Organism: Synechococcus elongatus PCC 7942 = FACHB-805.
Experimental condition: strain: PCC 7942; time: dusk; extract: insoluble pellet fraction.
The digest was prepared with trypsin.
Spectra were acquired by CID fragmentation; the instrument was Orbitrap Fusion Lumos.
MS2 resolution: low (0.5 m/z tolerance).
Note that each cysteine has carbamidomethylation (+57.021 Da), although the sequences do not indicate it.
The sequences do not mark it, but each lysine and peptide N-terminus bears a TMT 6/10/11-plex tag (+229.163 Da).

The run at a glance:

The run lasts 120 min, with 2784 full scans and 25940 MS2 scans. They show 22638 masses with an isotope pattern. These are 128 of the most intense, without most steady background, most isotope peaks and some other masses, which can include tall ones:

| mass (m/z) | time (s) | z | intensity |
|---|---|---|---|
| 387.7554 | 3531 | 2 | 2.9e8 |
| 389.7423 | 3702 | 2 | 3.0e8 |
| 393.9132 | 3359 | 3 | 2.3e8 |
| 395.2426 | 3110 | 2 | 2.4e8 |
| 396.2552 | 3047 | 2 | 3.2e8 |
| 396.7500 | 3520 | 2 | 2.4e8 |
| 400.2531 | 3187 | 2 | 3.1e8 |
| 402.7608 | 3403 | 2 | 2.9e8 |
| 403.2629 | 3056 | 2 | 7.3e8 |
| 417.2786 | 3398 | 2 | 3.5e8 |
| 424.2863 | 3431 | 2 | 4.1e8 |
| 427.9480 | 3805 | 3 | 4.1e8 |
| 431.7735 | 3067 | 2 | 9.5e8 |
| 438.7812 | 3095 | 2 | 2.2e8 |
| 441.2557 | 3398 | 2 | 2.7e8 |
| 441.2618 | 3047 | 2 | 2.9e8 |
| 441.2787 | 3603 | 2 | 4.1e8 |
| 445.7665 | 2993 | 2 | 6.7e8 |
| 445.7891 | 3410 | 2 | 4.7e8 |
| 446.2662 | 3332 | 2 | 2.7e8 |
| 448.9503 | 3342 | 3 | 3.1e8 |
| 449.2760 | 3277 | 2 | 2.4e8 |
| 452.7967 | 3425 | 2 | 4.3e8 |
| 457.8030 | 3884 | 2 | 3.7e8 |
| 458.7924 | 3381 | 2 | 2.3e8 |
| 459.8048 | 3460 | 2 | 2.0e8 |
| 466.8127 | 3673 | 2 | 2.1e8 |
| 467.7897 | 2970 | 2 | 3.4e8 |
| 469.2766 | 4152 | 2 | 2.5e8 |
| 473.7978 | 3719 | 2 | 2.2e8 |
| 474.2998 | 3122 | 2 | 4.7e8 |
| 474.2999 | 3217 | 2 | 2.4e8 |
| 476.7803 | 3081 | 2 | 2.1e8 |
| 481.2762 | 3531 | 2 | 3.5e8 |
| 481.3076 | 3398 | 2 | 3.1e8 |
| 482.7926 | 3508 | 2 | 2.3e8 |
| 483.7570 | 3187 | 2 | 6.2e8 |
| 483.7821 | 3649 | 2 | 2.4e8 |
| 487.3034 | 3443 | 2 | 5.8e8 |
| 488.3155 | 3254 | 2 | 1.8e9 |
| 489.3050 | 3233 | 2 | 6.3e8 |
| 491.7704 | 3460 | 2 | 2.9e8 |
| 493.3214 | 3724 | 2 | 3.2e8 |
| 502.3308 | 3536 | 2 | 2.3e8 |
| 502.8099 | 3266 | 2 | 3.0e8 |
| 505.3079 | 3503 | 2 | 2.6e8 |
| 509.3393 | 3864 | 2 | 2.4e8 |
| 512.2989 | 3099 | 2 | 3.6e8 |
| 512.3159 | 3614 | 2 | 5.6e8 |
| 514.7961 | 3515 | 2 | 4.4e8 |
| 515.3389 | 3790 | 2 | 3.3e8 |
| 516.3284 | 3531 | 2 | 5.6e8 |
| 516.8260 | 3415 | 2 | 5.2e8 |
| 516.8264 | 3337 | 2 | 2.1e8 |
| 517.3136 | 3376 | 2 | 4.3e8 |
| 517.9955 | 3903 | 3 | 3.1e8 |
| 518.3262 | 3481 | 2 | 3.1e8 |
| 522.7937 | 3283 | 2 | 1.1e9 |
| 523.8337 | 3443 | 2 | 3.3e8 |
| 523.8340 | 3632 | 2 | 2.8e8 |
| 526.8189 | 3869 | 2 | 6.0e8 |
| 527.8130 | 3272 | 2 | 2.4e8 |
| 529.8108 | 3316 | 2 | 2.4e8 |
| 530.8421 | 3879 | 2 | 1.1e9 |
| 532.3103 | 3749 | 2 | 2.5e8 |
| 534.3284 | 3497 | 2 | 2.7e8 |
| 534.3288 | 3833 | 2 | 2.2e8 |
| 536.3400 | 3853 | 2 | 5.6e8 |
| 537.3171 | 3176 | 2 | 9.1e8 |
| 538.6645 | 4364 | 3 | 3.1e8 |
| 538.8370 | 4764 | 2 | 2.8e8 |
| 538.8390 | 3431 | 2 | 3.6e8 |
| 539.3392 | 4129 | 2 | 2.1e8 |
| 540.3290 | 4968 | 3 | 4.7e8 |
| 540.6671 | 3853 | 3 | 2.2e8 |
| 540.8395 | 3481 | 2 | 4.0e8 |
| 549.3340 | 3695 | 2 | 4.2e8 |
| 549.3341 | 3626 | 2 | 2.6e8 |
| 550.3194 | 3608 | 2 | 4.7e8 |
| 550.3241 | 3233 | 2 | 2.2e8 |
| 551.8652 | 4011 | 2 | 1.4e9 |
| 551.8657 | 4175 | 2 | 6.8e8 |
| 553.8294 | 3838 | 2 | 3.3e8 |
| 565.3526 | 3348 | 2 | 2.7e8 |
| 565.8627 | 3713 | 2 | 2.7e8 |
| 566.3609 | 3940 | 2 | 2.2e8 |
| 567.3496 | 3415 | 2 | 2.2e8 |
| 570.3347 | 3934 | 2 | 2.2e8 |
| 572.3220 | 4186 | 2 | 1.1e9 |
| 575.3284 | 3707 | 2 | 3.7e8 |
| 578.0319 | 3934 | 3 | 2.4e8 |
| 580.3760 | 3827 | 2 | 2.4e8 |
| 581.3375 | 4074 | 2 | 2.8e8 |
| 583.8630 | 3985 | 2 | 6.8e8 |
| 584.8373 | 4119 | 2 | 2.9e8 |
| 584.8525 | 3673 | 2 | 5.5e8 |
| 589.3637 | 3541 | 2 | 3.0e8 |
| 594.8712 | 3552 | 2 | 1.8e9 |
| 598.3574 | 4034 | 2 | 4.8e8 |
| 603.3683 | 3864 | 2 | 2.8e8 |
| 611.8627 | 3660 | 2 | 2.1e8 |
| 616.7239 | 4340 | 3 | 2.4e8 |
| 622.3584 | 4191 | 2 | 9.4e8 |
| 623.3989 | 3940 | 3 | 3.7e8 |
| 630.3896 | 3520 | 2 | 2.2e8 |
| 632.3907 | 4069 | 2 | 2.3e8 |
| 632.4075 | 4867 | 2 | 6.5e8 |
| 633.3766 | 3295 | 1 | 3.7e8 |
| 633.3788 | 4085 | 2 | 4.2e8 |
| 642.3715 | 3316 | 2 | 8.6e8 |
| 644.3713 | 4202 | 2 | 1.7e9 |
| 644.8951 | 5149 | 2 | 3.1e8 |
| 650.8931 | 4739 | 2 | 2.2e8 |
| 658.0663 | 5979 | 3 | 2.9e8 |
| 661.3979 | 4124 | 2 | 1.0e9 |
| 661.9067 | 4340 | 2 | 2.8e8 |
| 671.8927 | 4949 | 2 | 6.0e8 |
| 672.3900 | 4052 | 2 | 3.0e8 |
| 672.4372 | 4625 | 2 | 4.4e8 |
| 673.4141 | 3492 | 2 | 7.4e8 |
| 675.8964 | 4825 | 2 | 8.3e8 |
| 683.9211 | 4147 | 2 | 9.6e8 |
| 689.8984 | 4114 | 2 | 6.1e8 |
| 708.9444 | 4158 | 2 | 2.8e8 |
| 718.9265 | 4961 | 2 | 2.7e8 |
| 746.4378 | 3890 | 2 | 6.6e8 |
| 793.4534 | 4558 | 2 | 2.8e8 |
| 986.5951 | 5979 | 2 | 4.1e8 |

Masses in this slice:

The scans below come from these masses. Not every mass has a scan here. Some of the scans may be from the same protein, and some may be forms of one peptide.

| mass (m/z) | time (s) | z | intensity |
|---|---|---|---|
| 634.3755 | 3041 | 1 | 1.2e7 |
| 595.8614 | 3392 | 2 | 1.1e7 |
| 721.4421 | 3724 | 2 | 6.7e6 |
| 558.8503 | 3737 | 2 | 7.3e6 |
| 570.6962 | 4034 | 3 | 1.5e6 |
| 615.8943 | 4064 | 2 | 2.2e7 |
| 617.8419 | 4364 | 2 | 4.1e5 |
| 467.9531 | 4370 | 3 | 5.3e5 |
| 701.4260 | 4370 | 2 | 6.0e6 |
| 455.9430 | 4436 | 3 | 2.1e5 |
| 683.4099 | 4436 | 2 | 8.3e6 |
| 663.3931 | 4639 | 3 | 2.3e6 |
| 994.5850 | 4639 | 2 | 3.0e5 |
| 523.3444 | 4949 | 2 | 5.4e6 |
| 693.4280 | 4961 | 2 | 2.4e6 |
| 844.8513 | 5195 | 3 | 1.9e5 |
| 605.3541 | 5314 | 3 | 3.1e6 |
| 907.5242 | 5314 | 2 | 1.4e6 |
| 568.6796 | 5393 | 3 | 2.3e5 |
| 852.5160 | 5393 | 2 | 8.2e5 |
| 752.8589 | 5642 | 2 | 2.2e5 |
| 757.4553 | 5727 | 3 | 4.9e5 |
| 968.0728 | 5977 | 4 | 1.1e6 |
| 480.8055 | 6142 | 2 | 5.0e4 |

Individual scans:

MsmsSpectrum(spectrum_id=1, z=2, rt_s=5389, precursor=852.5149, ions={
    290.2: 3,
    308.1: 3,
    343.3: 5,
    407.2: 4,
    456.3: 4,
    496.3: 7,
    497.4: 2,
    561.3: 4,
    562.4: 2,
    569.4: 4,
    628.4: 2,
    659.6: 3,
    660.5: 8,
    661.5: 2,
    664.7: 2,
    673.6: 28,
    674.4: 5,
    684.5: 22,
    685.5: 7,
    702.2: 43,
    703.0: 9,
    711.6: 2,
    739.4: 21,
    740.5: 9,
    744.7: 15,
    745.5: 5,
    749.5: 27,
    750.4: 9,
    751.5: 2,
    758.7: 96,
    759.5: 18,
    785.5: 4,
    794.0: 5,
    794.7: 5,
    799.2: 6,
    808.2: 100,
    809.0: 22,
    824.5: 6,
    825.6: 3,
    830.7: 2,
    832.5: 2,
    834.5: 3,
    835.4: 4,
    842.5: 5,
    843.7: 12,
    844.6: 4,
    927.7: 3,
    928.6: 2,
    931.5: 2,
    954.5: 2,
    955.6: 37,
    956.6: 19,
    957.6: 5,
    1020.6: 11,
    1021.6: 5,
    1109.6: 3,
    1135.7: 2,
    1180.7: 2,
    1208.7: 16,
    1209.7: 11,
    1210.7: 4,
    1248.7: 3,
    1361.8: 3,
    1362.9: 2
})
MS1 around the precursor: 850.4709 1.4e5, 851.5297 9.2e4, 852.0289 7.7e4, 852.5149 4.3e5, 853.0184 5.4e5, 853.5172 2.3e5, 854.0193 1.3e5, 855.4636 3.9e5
Interpreted peaks: 496.3 = y(5) | 749.5 = y(8) | 1020.6 = y(11) | 1135.7 = y(12) | 1248.7 = y(13) | 1361.8 = y(14) | 343.3 = b(1) | 456.3 = b(2) | 569.4 = b(3) | 684.5 = b(4) | 785.5 = b(5) | 842.5 = b(6) | 955.6 = b(7) | 1109.6 = b(9) | 1208.7 = b(10) | 673.6 = b(11)^2+ | 702.2 = b(12)^2+ | 758.7 = b(13)^2+ | 808.2 = b(14)^2+ | 824.5 = b(6)-18 | 927.7 = a(7) | 843.7 = precursor-18^2+ | 497.4 = y(5) isotope | 685.5 = b(4) isotope | 750.4 = y(8) isotope | 825.6 = b(6)-18 isotope | 956.6 = b(7) isotope | 1021.6 = y(11) isotope | 1209.7 = b(10) isotope | 1362.9 = y(14) isotope
Peptide candidates: {"LILDTGLPGVHGLVA": "very strong"}
From: Chromosome partition protein Smc (smc, Q5N0D2)

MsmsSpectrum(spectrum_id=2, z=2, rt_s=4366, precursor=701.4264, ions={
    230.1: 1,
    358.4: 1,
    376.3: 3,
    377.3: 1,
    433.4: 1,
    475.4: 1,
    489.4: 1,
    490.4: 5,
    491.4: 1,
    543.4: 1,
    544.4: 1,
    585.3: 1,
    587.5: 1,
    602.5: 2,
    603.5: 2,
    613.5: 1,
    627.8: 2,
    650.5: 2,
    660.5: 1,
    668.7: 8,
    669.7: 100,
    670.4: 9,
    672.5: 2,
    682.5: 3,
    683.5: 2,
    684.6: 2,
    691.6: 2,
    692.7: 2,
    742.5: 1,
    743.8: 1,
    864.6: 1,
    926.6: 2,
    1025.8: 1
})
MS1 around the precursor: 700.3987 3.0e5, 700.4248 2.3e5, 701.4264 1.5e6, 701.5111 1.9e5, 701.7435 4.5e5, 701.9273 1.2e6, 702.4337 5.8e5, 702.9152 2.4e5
Interpreted peaks: no ion series assigned
Peptide candidates: {"M(ox)VAIVQVLQR": "strong"}
From: Acetolactate synthase small subunit (Synpcc7942_2434, Q31KF5)

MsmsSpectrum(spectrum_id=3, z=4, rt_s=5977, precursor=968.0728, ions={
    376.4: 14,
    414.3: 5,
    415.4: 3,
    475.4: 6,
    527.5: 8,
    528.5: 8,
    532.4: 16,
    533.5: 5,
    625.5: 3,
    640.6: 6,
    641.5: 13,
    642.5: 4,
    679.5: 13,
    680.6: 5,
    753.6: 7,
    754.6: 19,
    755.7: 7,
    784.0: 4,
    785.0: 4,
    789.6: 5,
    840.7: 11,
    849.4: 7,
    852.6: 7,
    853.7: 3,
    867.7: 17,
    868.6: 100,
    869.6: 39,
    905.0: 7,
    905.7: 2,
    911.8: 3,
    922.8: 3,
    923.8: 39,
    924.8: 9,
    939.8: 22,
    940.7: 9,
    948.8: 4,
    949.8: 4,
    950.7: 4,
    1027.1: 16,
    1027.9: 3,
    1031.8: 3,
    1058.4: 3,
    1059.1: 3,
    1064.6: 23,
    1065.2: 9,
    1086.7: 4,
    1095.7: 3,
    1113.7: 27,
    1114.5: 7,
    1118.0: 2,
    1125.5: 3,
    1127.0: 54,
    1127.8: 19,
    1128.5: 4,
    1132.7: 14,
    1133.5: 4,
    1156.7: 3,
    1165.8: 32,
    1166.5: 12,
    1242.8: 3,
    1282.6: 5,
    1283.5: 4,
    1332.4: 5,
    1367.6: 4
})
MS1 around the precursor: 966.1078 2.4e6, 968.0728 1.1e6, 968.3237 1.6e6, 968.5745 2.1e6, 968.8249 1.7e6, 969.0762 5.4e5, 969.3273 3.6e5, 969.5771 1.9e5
Interpreted peaks: 376.4 = y(1) | 475.4 = y(2) | 532.4 = y(3) | 679.5 = y(4) | 1031.8 = y(16)^2+ | 1095.7 = y(18)^2+ | 867.7 = y(22)^3+ | 789.6 = b(5) | 840.7 = b(15)^2+ | 1282.6 = b(22)^2+ | 1367.6 = b(24)^2+ | 1113.7 = a(9) | 868.6 = b(6)-18 or b(16)^2+ | 1127.0 = b(19)^2+ or y(31)^3+ | 533.5 = y(3) isotope | 680.6 = y(4) isotope
Peptide candidates: {"FDAILPPGTGAILAIGASKPTLVATADGLFGVK": "strong"}
From: Dihydrolipoamide acetyltransferase component of pyruvate dehydrogenase complex (Synpcc7942_1068, Q31PC1)

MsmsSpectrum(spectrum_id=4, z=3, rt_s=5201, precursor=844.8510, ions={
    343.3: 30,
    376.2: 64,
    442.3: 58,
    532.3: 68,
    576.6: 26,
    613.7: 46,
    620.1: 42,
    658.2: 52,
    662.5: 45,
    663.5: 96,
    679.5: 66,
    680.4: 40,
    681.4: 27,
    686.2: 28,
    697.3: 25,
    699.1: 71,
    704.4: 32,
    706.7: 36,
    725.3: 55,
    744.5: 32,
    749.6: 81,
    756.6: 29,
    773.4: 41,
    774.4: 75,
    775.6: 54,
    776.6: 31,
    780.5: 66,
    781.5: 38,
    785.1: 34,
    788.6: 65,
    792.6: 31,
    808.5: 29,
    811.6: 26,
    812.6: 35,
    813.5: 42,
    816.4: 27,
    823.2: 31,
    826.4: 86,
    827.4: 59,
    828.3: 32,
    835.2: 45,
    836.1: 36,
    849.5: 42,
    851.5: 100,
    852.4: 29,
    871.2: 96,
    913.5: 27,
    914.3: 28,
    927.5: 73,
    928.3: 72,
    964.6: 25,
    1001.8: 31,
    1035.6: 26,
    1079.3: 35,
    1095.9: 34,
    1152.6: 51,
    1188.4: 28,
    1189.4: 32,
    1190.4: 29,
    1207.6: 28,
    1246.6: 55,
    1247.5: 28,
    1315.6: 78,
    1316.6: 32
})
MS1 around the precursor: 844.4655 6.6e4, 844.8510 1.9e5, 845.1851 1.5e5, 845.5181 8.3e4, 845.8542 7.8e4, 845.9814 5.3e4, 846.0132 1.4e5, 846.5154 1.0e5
Relative to scan 3, the neutral mass is about 1336.73 Da lighter. Shared peaks include scan 3's y(1), y(3), y(4) and y(18)^2+. Shifted by that mass, divided by the ion's charge: scan 3's b(24)^2+ to 699.1 (b(10)^2+ here).
Interpreted peaks: 376.2 = y(1) | 532.3 = y(3) | 679.5 = y(4) | 792.6 = y(5) | 849.5 = y(6) | 964.6 = y(7) | 1035.6 = y(8) | 1207.6 = y(10) | 1095.9 = y(18)^2+ | 343.3 = b(1) | 663.5 = b(9)^2+ | 699.1 = b(10)^2+ | 749.6 = b(11)^2+ | 785.1 = b(12)^2+ | 871.2 = b(14)^2+ | 927.5 = b(15)^2+ | 1079.3 = b(18)^2+
Peptide candidates: {"IGASKPTLVATADGLFGVK": "very strong"}
From: Dihydrolipoamide acetyltransferase component of pyruvate dehydrogenase complex (Synpcc7942_1068, Q31PC1)

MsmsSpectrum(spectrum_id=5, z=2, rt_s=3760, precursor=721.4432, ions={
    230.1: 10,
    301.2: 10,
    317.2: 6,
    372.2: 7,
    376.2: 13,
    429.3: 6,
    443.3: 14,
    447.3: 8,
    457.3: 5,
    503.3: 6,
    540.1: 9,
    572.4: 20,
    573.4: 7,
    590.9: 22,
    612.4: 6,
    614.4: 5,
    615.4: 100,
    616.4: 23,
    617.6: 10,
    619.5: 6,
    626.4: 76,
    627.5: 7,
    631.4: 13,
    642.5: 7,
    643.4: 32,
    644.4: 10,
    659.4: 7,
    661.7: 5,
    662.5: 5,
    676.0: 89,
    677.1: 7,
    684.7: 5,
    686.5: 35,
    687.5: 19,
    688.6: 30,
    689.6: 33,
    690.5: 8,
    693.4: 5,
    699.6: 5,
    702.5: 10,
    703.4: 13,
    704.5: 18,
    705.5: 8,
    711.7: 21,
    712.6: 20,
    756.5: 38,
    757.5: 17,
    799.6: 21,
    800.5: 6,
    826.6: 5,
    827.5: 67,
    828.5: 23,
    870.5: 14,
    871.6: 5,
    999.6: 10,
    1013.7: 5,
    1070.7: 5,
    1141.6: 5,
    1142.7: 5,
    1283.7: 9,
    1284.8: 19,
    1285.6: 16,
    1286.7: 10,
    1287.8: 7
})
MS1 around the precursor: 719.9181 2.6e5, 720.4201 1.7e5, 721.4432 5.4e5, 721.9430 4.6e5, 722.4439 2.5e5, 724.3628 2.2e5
Interpreted peaks: 376.2 = y(1) | 447.3 = y(2) | 615.4 = y(4) | 686.5 = y(5) | 799.6 = y(6) | 870.5 = y(7) | 999.6 = y(8) | 1070.7 = y(9) | 1141.6 = y(10) | 301.2 = b(1) | 372.2 = b(2) | 443.3 = b(3) | 572.4 = b(4) | 643.4 = b(5) | 756.5 = b(6) | 827.5 = b(7) | 429.3 = y(2)-18 | 573.4 = b(4) isotope | 616.4 = y(4) isotope | 644.4 = b(5) isotope | 687.5 = y(5) isotope | 757.5 = b(6) isotope | 800.5 = y(6) isotope | 828.5 = b(7) isotope | 871.6 = y(7) isotope
Peptide candidates: {"AAAEALAPAAK": "very strong"}
From: 2-isopropylmalate synthase (leuA, Q31NC9)

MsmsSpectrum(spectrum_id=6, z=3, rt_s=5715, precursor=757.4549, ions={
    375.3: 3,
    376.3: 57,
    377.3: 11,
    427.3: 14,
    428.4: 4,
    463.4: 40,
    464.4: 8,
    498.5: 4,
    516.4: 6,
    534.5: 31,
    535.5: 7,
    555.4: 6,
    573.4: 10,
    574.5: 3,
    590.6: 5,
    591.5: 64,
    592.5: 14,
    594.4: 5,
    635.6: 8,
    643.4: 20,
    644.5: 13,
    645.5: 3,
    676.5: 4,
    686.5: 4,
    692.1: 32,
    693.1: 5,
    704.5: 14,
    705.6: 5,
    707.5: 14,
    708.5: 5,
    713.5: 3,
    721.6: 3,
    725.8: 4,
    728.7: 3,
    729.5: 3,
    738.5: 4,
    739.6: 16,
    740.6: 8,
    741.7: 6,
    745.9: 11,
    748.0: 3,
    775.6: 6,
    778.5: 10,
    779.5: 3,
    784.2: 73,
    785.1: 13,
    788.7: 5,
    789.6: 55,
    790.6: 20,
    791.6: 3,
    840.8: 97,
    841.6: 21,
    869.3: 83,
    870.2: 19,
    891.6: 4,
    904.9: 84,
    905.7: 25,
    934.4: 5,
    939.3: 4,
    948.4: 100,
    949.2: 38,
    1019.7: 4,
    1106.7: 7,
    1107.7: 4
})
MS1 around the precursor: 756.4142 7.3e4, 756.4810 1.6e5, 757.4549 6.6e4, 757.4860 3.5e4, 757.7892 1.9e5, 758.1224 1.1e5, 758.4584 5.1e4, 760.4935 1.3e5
Relative to scan 3, the neutral mass is about 1598.92 Da lighter. Recurring here: scan 3's b(5), b(15)^2+ and y(1).
Interpreted peaks: 376.3 = y(1) | 463.4 = y(2) | 534.5 = y(3) | 591.5 = y(4) | 704.5 = y(5) | 775.6 = y(6) | 676.5 = b(4) | 789.6 = b(5) | 692.1 = b(12)^2+ | 784.2 = b(14)^2+ | 840.8 = b(15)^2+ | 869.3 = b(16)^2+ | 904.9 = b(17)^2+ | 948.4 = b(18)^2+ | 516.4 = y(3)-18 | 573.4 = y(4)-18 | 686.5 = y(5)-18 | 739.6 = b(13)-18^2+ | 592.5 = y(4) isotope | 705.6 = y(5) isotope | 790.6 = b(5) isotope
Peptide candidates: {"FDAILPPGTGAILAIGASK": "very strong"}
From: Dihydrolipoamide acetyltransferase component of pyruvate dehydrogenase complex (Synpcc7942_1068, Q31PC1)

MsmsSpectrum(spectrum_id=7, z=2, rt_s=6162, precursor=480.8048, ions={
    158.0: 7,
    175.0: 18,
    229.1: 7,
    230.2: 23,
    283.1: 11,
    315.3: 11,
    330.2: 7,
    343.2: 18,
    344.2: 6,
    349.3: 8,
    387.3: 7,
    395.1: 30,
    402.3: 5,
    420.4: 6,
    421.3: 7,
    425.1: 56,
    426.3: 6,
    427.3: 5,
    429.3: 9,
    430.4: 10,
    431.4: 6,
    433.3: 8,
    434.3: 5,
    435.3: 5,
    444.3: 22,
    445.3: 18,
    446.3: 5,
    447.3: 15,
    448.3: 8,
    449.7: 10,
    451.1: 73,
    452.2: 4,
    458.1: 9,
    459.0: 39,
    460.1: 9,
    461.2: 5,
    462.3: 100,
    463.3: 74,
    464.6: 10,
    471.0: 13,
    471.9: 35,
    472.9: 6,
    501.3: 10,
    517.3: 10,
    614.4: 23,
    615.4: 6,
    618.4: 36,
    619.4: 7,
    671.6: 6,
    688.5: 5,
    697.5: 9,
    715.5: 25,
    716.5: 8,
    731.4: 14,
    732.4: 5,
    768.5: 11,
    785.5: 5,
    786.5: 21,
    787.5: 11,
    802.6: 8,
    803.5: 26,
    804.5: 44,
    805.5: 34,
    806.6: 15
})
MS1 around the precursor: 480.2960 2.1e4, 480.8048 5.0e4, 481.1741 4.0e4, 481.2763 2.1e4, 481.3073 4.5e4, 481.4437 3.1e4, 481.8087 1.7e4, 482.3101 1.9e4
Interpreted peaks: 175.0 = y(1) | 517.3 = y(5) | 618.4 = y(6) | 343.2 = b(1) | 444.3 = b(2) | 501.3 = b(3) | 614.4 = b(4) | 715.5 = b(5) | 786.5 = b(6) | 158.0 = y(1)-17 | 229.1 = y(2)-17 | 330.2 = y(3)-17 | 697.5 = b(5)-18 | 768.5 = b(6)-18 | 315.3 = a(1) | 471.9 = precursor-18^2+ | 615.4 = b(4) isotope | 619.4 = y(6) isotope | 716.5 = b(5) isotope | 787.5 = b(6) isotope
Peptide candidates: {"ITGLTAR": "very strong"}
From: Small ribosomal subunit protein bS18 (rpsR, Q31P66)

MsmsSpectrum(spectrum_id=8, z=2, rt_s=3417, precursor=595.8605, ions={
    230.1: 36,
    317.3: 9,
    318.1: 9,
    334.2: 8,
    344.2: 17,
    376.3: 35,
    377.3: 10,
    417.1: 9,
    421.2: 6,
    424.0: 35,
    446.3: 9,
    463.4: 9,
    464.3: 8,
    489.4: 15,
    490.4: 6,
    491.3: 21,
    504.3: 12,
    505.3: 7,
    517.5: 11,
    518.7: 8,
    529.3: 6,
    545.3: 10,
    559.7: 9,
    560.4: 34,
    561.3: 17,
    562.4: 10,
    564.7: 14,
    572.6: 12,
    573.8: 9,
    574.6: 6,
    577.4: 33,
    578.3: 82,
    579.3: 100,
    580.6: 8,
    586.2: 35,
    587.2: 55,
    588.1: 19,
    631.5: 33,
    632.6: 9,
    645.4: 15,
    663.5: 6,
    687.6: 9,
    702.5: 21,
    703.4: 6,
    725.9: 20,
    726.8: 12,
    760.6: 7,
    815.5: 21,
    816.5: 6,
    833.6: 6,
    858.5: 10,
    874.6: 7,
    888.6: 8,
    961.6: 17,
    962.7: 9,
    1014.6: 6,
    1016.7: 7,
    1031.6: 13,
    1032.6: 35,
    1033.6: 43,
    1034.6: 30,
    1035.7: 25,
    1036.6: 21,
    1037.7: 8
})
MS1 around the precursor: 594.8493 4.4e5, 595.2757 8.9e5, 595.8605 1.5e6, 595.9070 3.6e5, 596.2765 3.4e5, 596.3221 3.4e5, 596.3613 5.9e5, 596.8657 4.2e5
Interpreted peaks: 376.3 = y(1) | 489.4 = y(2) | 631.5 = y(4) | 760.6 = y(5) | 874.6 = y(6) | 317.3 = b(1) | 560.4 = b(3) | 702.5 = b(5) | 815.5 = b(6) | 587.2 = precursor-18^2+ | 377.3 = y(1) isotope | 490.4 = y(2) isotope | 561.3 = b(3) isotope | 632.6 = y(4) isotope | 703.4 = b(5) isotope | 816.5 = b(6) isotope
Peptide candidates: {"SNEAALK": "very strong"}
From: NAD(P)H-quinone oxidoreductase subunit 2 (ndhB, P29801)

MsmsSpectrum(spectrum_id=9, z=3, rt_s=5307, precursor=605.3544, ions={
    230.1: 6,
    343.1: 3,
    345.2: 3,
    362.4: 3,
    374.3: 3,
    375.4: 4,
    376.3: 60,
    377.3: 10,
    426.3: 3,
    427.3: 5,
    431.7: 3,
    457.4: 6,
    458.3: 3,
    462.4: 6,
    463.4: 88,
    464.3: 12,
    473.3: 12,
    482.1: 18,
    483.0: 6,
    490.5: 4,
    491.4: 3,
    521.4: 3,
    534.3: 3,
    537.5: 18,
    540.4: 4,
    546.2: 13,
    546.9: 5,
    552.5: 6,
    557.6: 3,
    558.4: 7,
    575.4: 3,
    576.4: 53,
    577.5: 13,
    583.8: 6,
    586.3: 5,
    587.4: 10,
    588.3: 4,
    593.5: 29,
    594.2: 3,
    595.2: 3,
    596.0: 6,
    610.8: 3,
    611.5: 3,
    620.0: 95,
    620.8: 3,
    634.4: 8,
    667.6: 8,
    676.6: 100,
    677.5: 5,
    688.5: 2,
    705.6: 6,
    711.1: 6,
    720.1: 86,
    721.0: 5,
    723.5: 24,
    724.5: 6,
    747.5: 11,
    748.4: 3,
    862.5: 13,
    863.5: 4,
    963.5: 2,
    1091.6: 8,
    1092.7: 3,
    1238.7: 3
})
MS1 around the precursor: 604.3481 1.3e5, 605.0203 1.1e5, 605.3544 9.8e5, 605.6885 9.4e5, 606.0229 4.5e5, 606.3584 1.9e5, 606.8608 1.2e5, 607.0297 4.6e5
Interpreted peaks: 376.3 = y(1) | 463.4 = y(2) | 576.4 = y(3) | 723.5 = y(4) | 362.4 = y(4)^2+ | 426.3 = y(5)^2+ | 534.3 = y(7)^2+ | 374.3 = b(2) | 521.4 = b(3) | 634.4 = b(4) | 747.5 = b(5) | 862.5 = b(6) | 482.1 = b(7)^2+ | 1091.6 = b(8) | 546.2 = b(8)^2+ | 1238.7 = b(9) | 620.0 = b(9)^2+ | 676.6 = b(10)^2+ | 720.1 = b(11)^2+ | 558.4 = y(3)-18 | 473.3 = b(7)-18^2+ | 537.5 = b(8)-18^2+ | 377.3 = y(1) isotope | 464.3 = y(2) isotope | 577.5 = y(3) isotope | 724.5 = y(4) isotope | 748.4 = b(5) isotope | 863.5 = b(6) isotope | 1092.7 = b(8) isotope
Peptide candidates: {"GSFLLDTQFLSK": "very strong"}
From: Uncharacterized protein SEF0032 (SEF0032, Q8KPR2)

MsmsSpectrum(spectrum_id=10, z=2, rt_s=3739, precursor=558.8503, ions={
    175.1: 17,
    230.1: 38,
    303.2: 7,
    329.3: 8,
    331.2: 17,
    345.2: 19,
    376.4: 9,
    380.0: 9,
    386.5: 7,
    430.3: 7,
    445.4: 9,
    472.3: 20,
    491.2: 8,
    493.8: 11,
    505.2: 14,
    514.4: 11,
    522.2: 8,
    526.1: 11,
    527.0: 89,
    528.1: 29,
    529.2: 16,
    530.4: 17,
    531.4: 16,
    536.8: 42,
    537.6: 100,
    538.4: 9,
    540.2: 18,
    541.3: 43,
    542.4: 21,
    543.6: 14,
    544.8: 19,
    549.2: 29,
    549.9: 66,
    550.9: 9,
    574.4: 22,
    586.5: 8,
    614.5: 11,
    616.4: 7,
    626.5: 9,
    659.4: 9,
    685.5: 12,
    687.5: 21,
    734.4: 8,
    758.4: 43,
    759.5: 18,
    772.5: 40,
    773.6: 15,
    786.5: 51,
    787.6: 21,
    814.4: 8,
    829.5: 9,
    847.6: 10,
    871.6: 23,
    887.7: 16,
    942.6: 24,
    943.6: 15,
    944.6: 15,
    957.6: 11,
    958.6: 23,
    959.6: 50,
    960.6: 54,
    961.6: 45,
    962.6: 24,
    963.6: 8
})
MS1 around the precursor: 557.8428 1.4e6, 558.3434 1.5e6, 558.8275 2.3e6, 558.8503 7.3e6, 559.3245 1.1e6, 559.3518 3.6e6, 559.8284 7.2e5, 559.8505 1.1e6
Interpreted peaks: 175.1 = y(1) | 430.3 = y(4) | 614.5 = y(6) | 685.5 = y(7) | 786.5 = y(8) | 331.2 = b(1) | 574.4 = b(4) | 687.5 = b(5) | 758.4 = b(6) | 871.6 = b(7) | 942.6 = b(8) | 303.2 = a(1) | 659.4 = a(5) | 549.9 = precursor-18^2+ | 759.5 = b(6) isotope | 787.6 = y(8) isotope | 943.6 = b(8) isotope
Peptide candidates: {"TTAAIALAR": "very strong"}
From: Probable anion transporting ATPase (Synpcc7942_2085, Q31LF4)

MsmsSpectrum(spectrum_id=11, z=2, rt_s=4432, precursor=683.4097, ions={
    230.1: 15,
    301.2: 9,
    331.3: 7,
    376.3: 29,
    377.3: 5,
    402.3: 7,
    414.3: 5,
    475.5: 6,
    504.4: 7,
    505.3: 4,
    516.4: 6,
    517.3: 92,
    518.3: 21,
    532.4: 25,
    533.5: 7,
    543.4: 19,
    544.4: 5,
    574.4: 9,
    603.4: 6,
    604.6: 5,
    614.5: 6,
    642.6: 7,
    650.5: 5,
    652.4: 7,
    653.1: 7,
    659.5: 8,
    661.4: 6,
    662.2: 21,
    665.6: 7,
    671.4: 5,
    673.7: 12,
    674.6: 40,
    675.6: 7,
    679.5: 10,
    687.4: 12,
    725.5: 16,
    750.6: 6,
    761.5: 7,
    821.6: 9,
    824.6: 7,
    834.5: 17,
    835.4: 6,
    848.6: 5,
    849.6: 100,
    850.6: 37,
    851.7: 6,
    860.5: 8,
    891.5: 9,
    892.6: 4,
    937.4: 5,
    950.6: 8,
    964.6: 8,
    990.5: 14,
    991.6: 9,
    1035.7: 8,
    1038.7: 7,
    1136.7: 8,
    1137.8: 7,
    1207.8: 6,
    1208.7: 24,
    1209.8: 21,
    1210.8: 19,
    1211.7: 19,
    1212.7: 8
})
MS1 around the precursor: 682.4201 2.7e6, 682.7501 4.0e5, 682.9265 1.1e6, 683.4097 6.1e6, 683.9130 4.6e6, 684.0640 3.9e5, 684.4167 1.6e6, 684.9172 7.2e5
Against scan 4, the neutral mass is about 1166.73 Da lighter. Shared peaks include scan 4's y(1), y(3), y(4), y(6), y(7) and y(8).
Interpreted peaks: 376.3 = y(1) | 475.5 = y(2) | 532.4 = y(3) | 679.5 = y(4) | 849.6 = y(6) | 964.6 = y(7) | 1035.7 = y(8) | 331.3 = b(1) | 402.3 = b(2) | 517.3 = b(3) | 574.4 = b(4) | 687.4 = b(5) | 834.5 = b(6) | 891.5 = b(7) | 990.5 = b(8) | 661.4 = y(4)-18 | 659.5 = a(5) | 674.6 = precursor-18^2+ | 377.3 = y(1) isotope | 518.3 = b(3) isotope | 533.5 = y(3) isotope | 835.4 = b(6) isotope | 850.6 = y(6) isotope | 892.6 = b(7) isotope | 991.6 = b(8) isotope
Peptide candidates: {"TADGLFGVK": "very strong"}
From: Dihydrolipoamide acetyltransferase component of pyruvate dehydrogenase complex (Synpcc7942_1068, Q31PC1)

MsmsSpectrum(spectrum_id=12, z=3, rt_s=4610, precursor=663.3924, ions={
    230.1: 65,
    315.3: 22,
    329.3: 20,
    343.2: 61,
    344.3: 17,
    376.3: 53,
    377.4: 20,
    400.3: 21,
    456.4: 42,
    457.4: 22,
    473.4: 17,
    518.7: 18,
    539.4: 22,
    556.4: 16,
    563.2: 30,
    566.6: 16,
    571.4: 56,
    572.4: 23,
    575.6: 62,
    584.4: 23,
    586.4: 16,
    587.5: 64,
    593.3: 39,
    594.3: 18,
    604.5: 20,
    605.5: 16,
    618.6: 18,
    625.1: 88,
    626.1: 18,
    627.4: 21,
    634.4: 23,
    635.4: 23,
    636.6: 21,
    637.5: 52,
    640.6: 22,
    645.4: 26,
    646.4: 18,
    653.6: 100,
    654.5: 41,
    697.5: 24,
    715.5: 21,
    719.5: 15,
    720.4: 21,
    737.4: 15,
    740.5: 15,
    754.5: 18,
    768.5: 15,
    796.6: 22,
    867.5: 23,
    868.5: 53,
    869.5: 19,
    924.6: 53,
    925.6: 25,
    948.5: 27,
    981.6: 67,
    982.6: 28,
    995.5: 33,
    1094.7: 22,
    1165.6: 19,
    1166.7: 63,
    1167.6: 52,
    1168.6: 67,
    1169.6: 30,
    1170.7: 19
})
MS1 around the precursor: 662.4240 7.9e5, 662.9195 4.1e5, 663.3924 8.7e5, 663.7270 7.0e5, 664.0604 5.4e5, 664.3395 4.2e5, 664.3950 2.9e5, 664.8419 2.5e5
Interpreted peaks: 376.3 = y(1) | 587.5 = y(3) | 715.5 = y(4) | 566.6 = y(8)^2+ | 343.2 = b(1) | 637.5 = b(10)^2+ | 473.4 = y(2)-17 | 697.5 = y(4)-18 | 315.3 = a(1)
Peptide candidates: {"LVSNLTGM(ox)LVQPNK": "strong"}
From: 2-isopropylmalate synthase (leuA, Q31NC9)

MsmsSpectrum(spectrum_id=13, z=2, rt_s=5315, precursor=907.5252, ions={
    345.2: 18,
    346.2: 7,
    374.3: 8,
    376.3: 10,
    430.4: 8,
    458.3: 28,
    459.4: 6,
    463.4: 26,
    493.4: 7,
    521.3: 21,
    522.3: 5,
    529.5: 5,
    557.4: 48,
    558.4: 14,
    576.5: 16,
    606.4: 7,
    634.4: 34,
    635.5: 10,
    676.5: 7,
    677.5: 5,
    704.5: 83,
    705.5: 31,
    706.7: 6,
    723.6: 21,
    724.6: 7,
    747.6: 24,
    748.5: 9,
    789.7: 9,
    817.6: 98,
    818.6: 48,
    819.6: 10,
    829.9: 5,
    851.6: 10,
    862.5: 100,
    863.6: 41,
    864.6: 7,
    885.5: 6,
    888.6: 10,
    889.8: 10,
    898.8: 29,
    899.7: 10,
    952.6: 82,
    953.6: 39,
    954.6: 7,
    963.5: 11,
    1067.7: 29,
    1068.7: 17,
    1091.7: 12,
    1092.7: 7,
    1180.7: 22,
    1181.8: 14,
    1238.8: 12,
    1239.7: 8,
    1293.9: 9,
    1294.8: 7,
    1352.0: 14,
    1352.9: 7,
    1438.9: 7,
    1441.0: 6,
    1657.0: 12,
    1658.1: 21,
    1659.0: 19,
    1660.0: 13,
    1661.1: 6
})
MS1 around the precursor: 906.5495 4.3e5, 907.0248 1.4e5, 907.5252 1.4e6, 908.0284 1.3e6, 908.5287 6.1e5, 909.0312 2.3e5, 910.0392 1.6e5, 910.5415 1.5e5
The same neutral mass as scan 9, at another charge and at about the same time. Recurring here: scan 9's b(5), b(6), b(8), b(9), y(1), y(2), y(3) and y(4).
Interpreted peaks: 376.3 = y(1) | 463.4 = y(2) | 576.5 = y(3) | 723.6 = y(4) | 851.6 = y(5) | 952.6 = y(6) | 1067.7 = y(7) | 1180.7 = y(8) | 1293.9 = y(9) | 1441.0 = y(10) | 374.3 = b(2) | 521.3 = b(3) | 634.4 = b(4) | 747.6 = b(5) | 862.5 = b(6) | 963.5 = b(7) | 1091.7 = b(8) | 1238.8 = b(9) | 1352.0 = b(10) | 1438.9 = b(11) | 493.4 = a(3) | 606.4 = a(4) | 898.8 = precursor-18^2+ | 522.3 = b(3) isotope | 635.5 = b(4) isotope | 724.6 = y(4) isotope | 748.5 = b(5) isotope | 863.6 = b(6) isotope | 953.6 = y(6) isotope | 1068.7 = y(7) isotope | 1092.7 = b(8) isotope | 1181.8 = y(8) isotope | 1239.7 = b(9) isotope | 1294.8 = y(9) isotope | 1352.9 = b(10) isotope
Peptide candidates: {"GSFLLDTQFLSK": "very strong"}
From: Uncharacterized protein SEF0032 (SEF0032, Q8KPR2)

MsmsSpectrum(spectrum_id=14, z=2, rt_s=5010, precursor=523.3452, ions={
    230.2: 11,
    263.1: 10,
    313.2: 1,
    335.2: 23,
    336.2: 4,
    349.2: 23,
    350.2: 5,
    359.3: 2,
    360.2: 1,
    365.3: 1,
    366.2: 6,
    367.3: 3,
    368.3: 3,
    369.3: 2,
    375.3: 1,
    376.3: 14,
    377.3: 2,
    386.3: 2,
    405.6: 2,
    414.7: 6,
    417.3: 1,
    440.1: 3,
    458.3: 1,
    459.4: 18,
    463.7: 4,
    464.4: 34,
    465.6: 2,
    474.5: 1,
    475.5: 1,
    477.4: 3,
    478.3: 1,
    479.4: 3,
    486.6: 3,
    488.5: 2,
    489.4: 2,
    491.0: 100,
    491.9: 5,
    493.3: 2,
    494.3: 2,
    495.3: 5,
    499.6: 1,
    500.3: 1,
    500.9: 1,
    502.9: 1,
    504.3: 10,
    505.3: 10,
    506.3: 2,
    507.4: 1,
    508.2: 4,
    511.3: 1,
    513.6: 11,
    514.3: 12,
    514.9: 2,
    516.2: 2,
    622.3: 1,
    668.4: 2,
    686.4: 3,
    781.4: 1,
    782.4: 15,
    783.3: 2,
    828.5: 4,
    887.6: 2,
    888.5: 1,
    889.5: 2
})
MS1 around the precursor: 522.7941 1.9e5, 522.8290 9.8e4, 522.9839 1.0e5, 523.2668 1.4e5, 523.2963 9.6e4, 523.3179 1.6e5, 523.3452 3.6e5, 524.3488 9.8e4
Interpreted peaks: no ion series assigned
Peptide candidates: no reliable match

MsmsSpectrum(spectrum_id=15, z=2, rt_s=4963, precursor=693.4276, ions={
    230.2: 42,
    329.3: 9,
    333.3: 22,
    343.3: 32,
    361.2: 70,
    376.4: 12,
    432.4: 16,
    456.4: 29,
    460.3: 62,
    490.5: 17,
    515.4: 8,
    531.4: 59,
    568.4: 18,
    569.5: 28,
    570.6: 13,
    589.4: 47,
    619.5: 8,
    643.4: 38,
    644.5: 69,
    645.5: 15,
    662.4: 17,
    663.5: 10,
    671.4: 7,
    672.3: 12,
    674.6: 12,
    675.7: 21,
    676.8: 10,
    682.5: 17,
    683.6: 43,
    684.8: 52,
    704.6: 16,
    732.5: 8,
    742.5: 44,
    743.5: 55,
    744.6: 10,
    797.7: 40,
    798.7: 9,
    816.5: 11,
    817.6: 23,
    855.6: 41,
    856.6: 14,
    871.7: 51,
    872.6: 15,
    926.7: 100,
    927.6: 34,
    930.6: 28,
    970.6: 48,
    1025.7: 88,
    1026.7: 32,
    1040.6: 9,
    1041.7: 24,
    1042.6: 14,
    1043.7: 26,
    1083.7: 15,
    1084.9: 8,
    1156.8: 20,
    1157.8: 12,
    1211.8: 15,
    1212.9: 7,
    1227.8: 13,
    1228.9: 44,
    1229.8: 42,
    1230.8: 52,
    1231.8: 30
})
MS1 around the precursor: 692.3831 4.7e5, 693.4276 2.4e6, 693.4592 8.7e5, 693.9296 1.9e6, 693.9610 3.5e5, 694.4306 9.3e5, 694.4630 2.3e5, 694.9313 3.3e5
Interpreted peaks: 515.4 = y(4) | 643.4 = y(5) | 742.5 = y(6) | 855.6 = y(7) | 926.7 = y(8) | 1025.7 = y(9) | 361.2 = b(1) | 460.3 = b(2) | 531.4 = b(3) | 644.5 = b(4) | 743.5 = b(5) | 871.7 = b(6) | 970.6 = b(7) | 1083.7 = b(8) | 1211.8 = b(9) | 333.3 = a(1) | 432.4 = a(2) | 684.8 = precursor-18^2+ | 645.5 = b(4) isotope | 744.6 = b(5) isotope | 856.6 = y(7) isotope | 872.6 = b(6) isotope | 927.6 = y(8) isotope | 1026.7 = y(9) isotope | 1212.9 = b(9) isotope
Peptide candidates: {"MVAIVQVLQR": "very strong"}
From: Acetolactate synthase small subunit (Synpcc7942_2434, Q31KF5)

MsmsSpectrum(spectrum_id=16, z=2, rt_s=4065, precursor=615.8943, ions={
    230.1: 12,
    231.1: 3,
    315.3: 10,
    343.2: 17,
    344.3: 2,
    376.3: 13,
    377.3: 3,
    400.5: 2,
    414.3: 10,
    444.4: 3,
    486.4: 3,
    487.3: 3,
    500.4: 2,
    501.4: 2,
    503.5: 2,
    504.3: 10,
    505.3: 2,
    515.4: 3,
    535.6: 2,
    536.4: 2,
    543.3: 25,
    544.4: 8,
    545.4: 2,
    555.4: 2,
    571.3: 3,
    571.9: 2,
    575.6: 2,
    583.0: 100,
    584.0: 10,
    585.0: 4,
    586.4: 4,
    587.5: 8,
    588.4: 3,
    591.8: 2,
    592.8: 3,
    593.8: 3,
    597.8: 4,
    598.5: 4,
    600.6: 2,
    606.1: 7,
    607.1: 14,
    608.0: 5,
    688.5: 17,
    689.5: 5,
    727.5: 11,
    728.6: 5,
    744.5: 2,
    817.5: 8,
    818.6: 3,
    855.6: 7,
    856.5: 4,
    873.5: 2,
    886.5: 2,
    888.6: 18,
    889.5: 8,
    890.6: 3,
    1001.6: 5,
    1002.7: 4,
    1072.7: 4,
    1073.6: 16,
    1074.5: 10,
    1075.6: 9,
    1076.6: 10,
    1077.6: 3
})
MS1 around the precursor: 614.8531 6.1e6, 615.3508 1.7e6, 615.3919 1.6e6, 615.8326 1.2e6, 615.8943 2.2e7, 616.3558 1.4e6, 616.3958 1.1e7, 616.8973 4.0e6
Interpreted peaks: 376.3 = y(1) | 504.3 = y(2) | 688.5 = y(4) | 817.5 = y(5) | 888.6 = y(6) | 343.2 = b(1) | 414.3 = b(2) | 543.3 = b(3) | 727.5 = b(5) | 855.6 = b(6) | 486.4 = y(2)-18 | 315.3 = a(1) | 515.4 = a(3) | 586.4 = a(4) | 607.1 = precursor-18^2+ | 377.3 = y(1) isotope | 505.3 = y(2) isotope | 544.4 = b(3) isotope | 689.5 = y(4) isotope | 728.6 = b(5) isotope | 818.6 = y(5) isotope | 856.5 = b(6) isotope | 889.5 = y(6) isotope
Peptide candidates: {"LAEALQK": "very strong"}
From: 2-isopropylmalate synthase (leuA, Q31NC9)

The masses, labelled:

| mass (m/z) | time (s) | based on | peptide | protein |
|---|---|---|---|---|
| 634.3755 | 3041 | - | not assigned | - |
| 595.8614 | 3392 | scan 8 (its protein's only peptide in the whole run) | SNEAALK | ndhB (rests on one peptide) |
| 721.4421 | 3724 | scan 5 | AAAEALAPAAK | leuA |
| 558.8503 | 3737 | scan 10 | TTAAIALAR | Probable anion transporting ATPase (Q31LF4) |
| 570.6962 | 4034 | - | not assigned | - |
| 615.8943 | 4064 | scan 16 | LAEALQK | leuA |
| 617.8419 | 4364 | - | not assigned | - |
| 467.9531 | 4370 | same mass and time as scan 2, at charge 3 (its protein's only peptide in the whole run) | M(ox)VAIVQVLQR | Acetolactate synthase small subunit (Q31KF5) (rests on one peptide) |
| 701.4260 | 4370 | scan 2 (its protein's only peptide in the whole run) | M(ox)VAIVQVLQR | Acetolactate synthase small subunit (Q31KF5) (rests on one peptide) |
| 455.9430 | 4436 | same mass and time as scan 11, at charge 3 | TADGLFGVK | Dihydrolipoamide acetyltransferase component of pyruvate dehydrogenase complex (Q31PC1) |
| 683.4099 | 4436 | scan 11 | TADGLFGVK | Dihydrolipoamide acetyltransferase component of pyruvate dehydrogenase complex (Q31PC1) |
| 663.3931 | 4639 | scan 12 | LVSNLTGM(ox)LVQPNK | leuA |
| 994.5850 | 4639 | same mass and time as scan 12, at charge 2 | LVSNLTGM(ox)LVQPNK | leuA |
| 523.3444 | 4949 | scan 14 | not assigned | - |
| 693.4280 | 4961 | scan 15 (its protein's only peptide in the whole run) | MVAIVQVLQR | Acetolactate synthase small subunit (Q31KF5) (rests on one peptide) |
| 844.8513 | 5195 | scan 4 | IGASKPTLVATADGLFGVK | Dihydrolipoamide acetyltransferase component of pyruvate dehydrogenase complex (Q31PC1) |
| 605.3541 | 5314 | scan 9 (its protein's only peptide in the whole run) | GSFLLDTQFLSK | Uncharacterized protein SEF0032 (Q8KPR2) (rests on one peptide) |
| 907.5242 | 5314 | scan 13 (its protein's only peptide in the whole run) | GSFLLDTQFLSK | Uncharacterized protein SEF0032 (Q8KPR2) (rests on one peptide) |
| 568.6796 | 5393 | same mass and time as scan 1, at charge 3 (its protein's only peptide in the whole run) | LILDTGLPGVHGLVA | smc (rests on one peptide) |
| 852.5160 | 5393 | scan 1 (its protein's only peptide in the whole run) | LILDTGLPGVHGLVA | smc (rests on one peptide) |
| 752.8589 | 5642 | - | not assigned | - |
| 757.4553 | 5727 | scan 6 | FDAILPPGTGAILAIGASK | Dihydrolipoamide acetyltransferase component of pyruvate dehydrogenase complex (Q31PC1) |
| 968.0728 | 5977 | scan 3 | FDAILPPGTGAILAIGASKPTLVATADGLFGVK | Dihydrolipoamide acetyltransferase component of pyruvate dehydrogenase complex (Q31PC1) |
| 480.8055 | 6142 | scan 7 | ITGLTAR | rpsR |

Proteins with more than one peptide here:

- Scans 3, 4, 6 and 11: 4 peptides of Dihydrolipoamide acetyltransferase component of pyruvate dehydrogenase complex (Synpcc7942_1068, Q31PC1). These scans cover residues 360-392 of its 431 residues.
- Scans 5, 12 and 16: 3 peptides of 2-isopropylmalate synthase (leuA, Q31NC9). These scans cover residues 91-101, 291-304 and 518-524 of its 540 residues.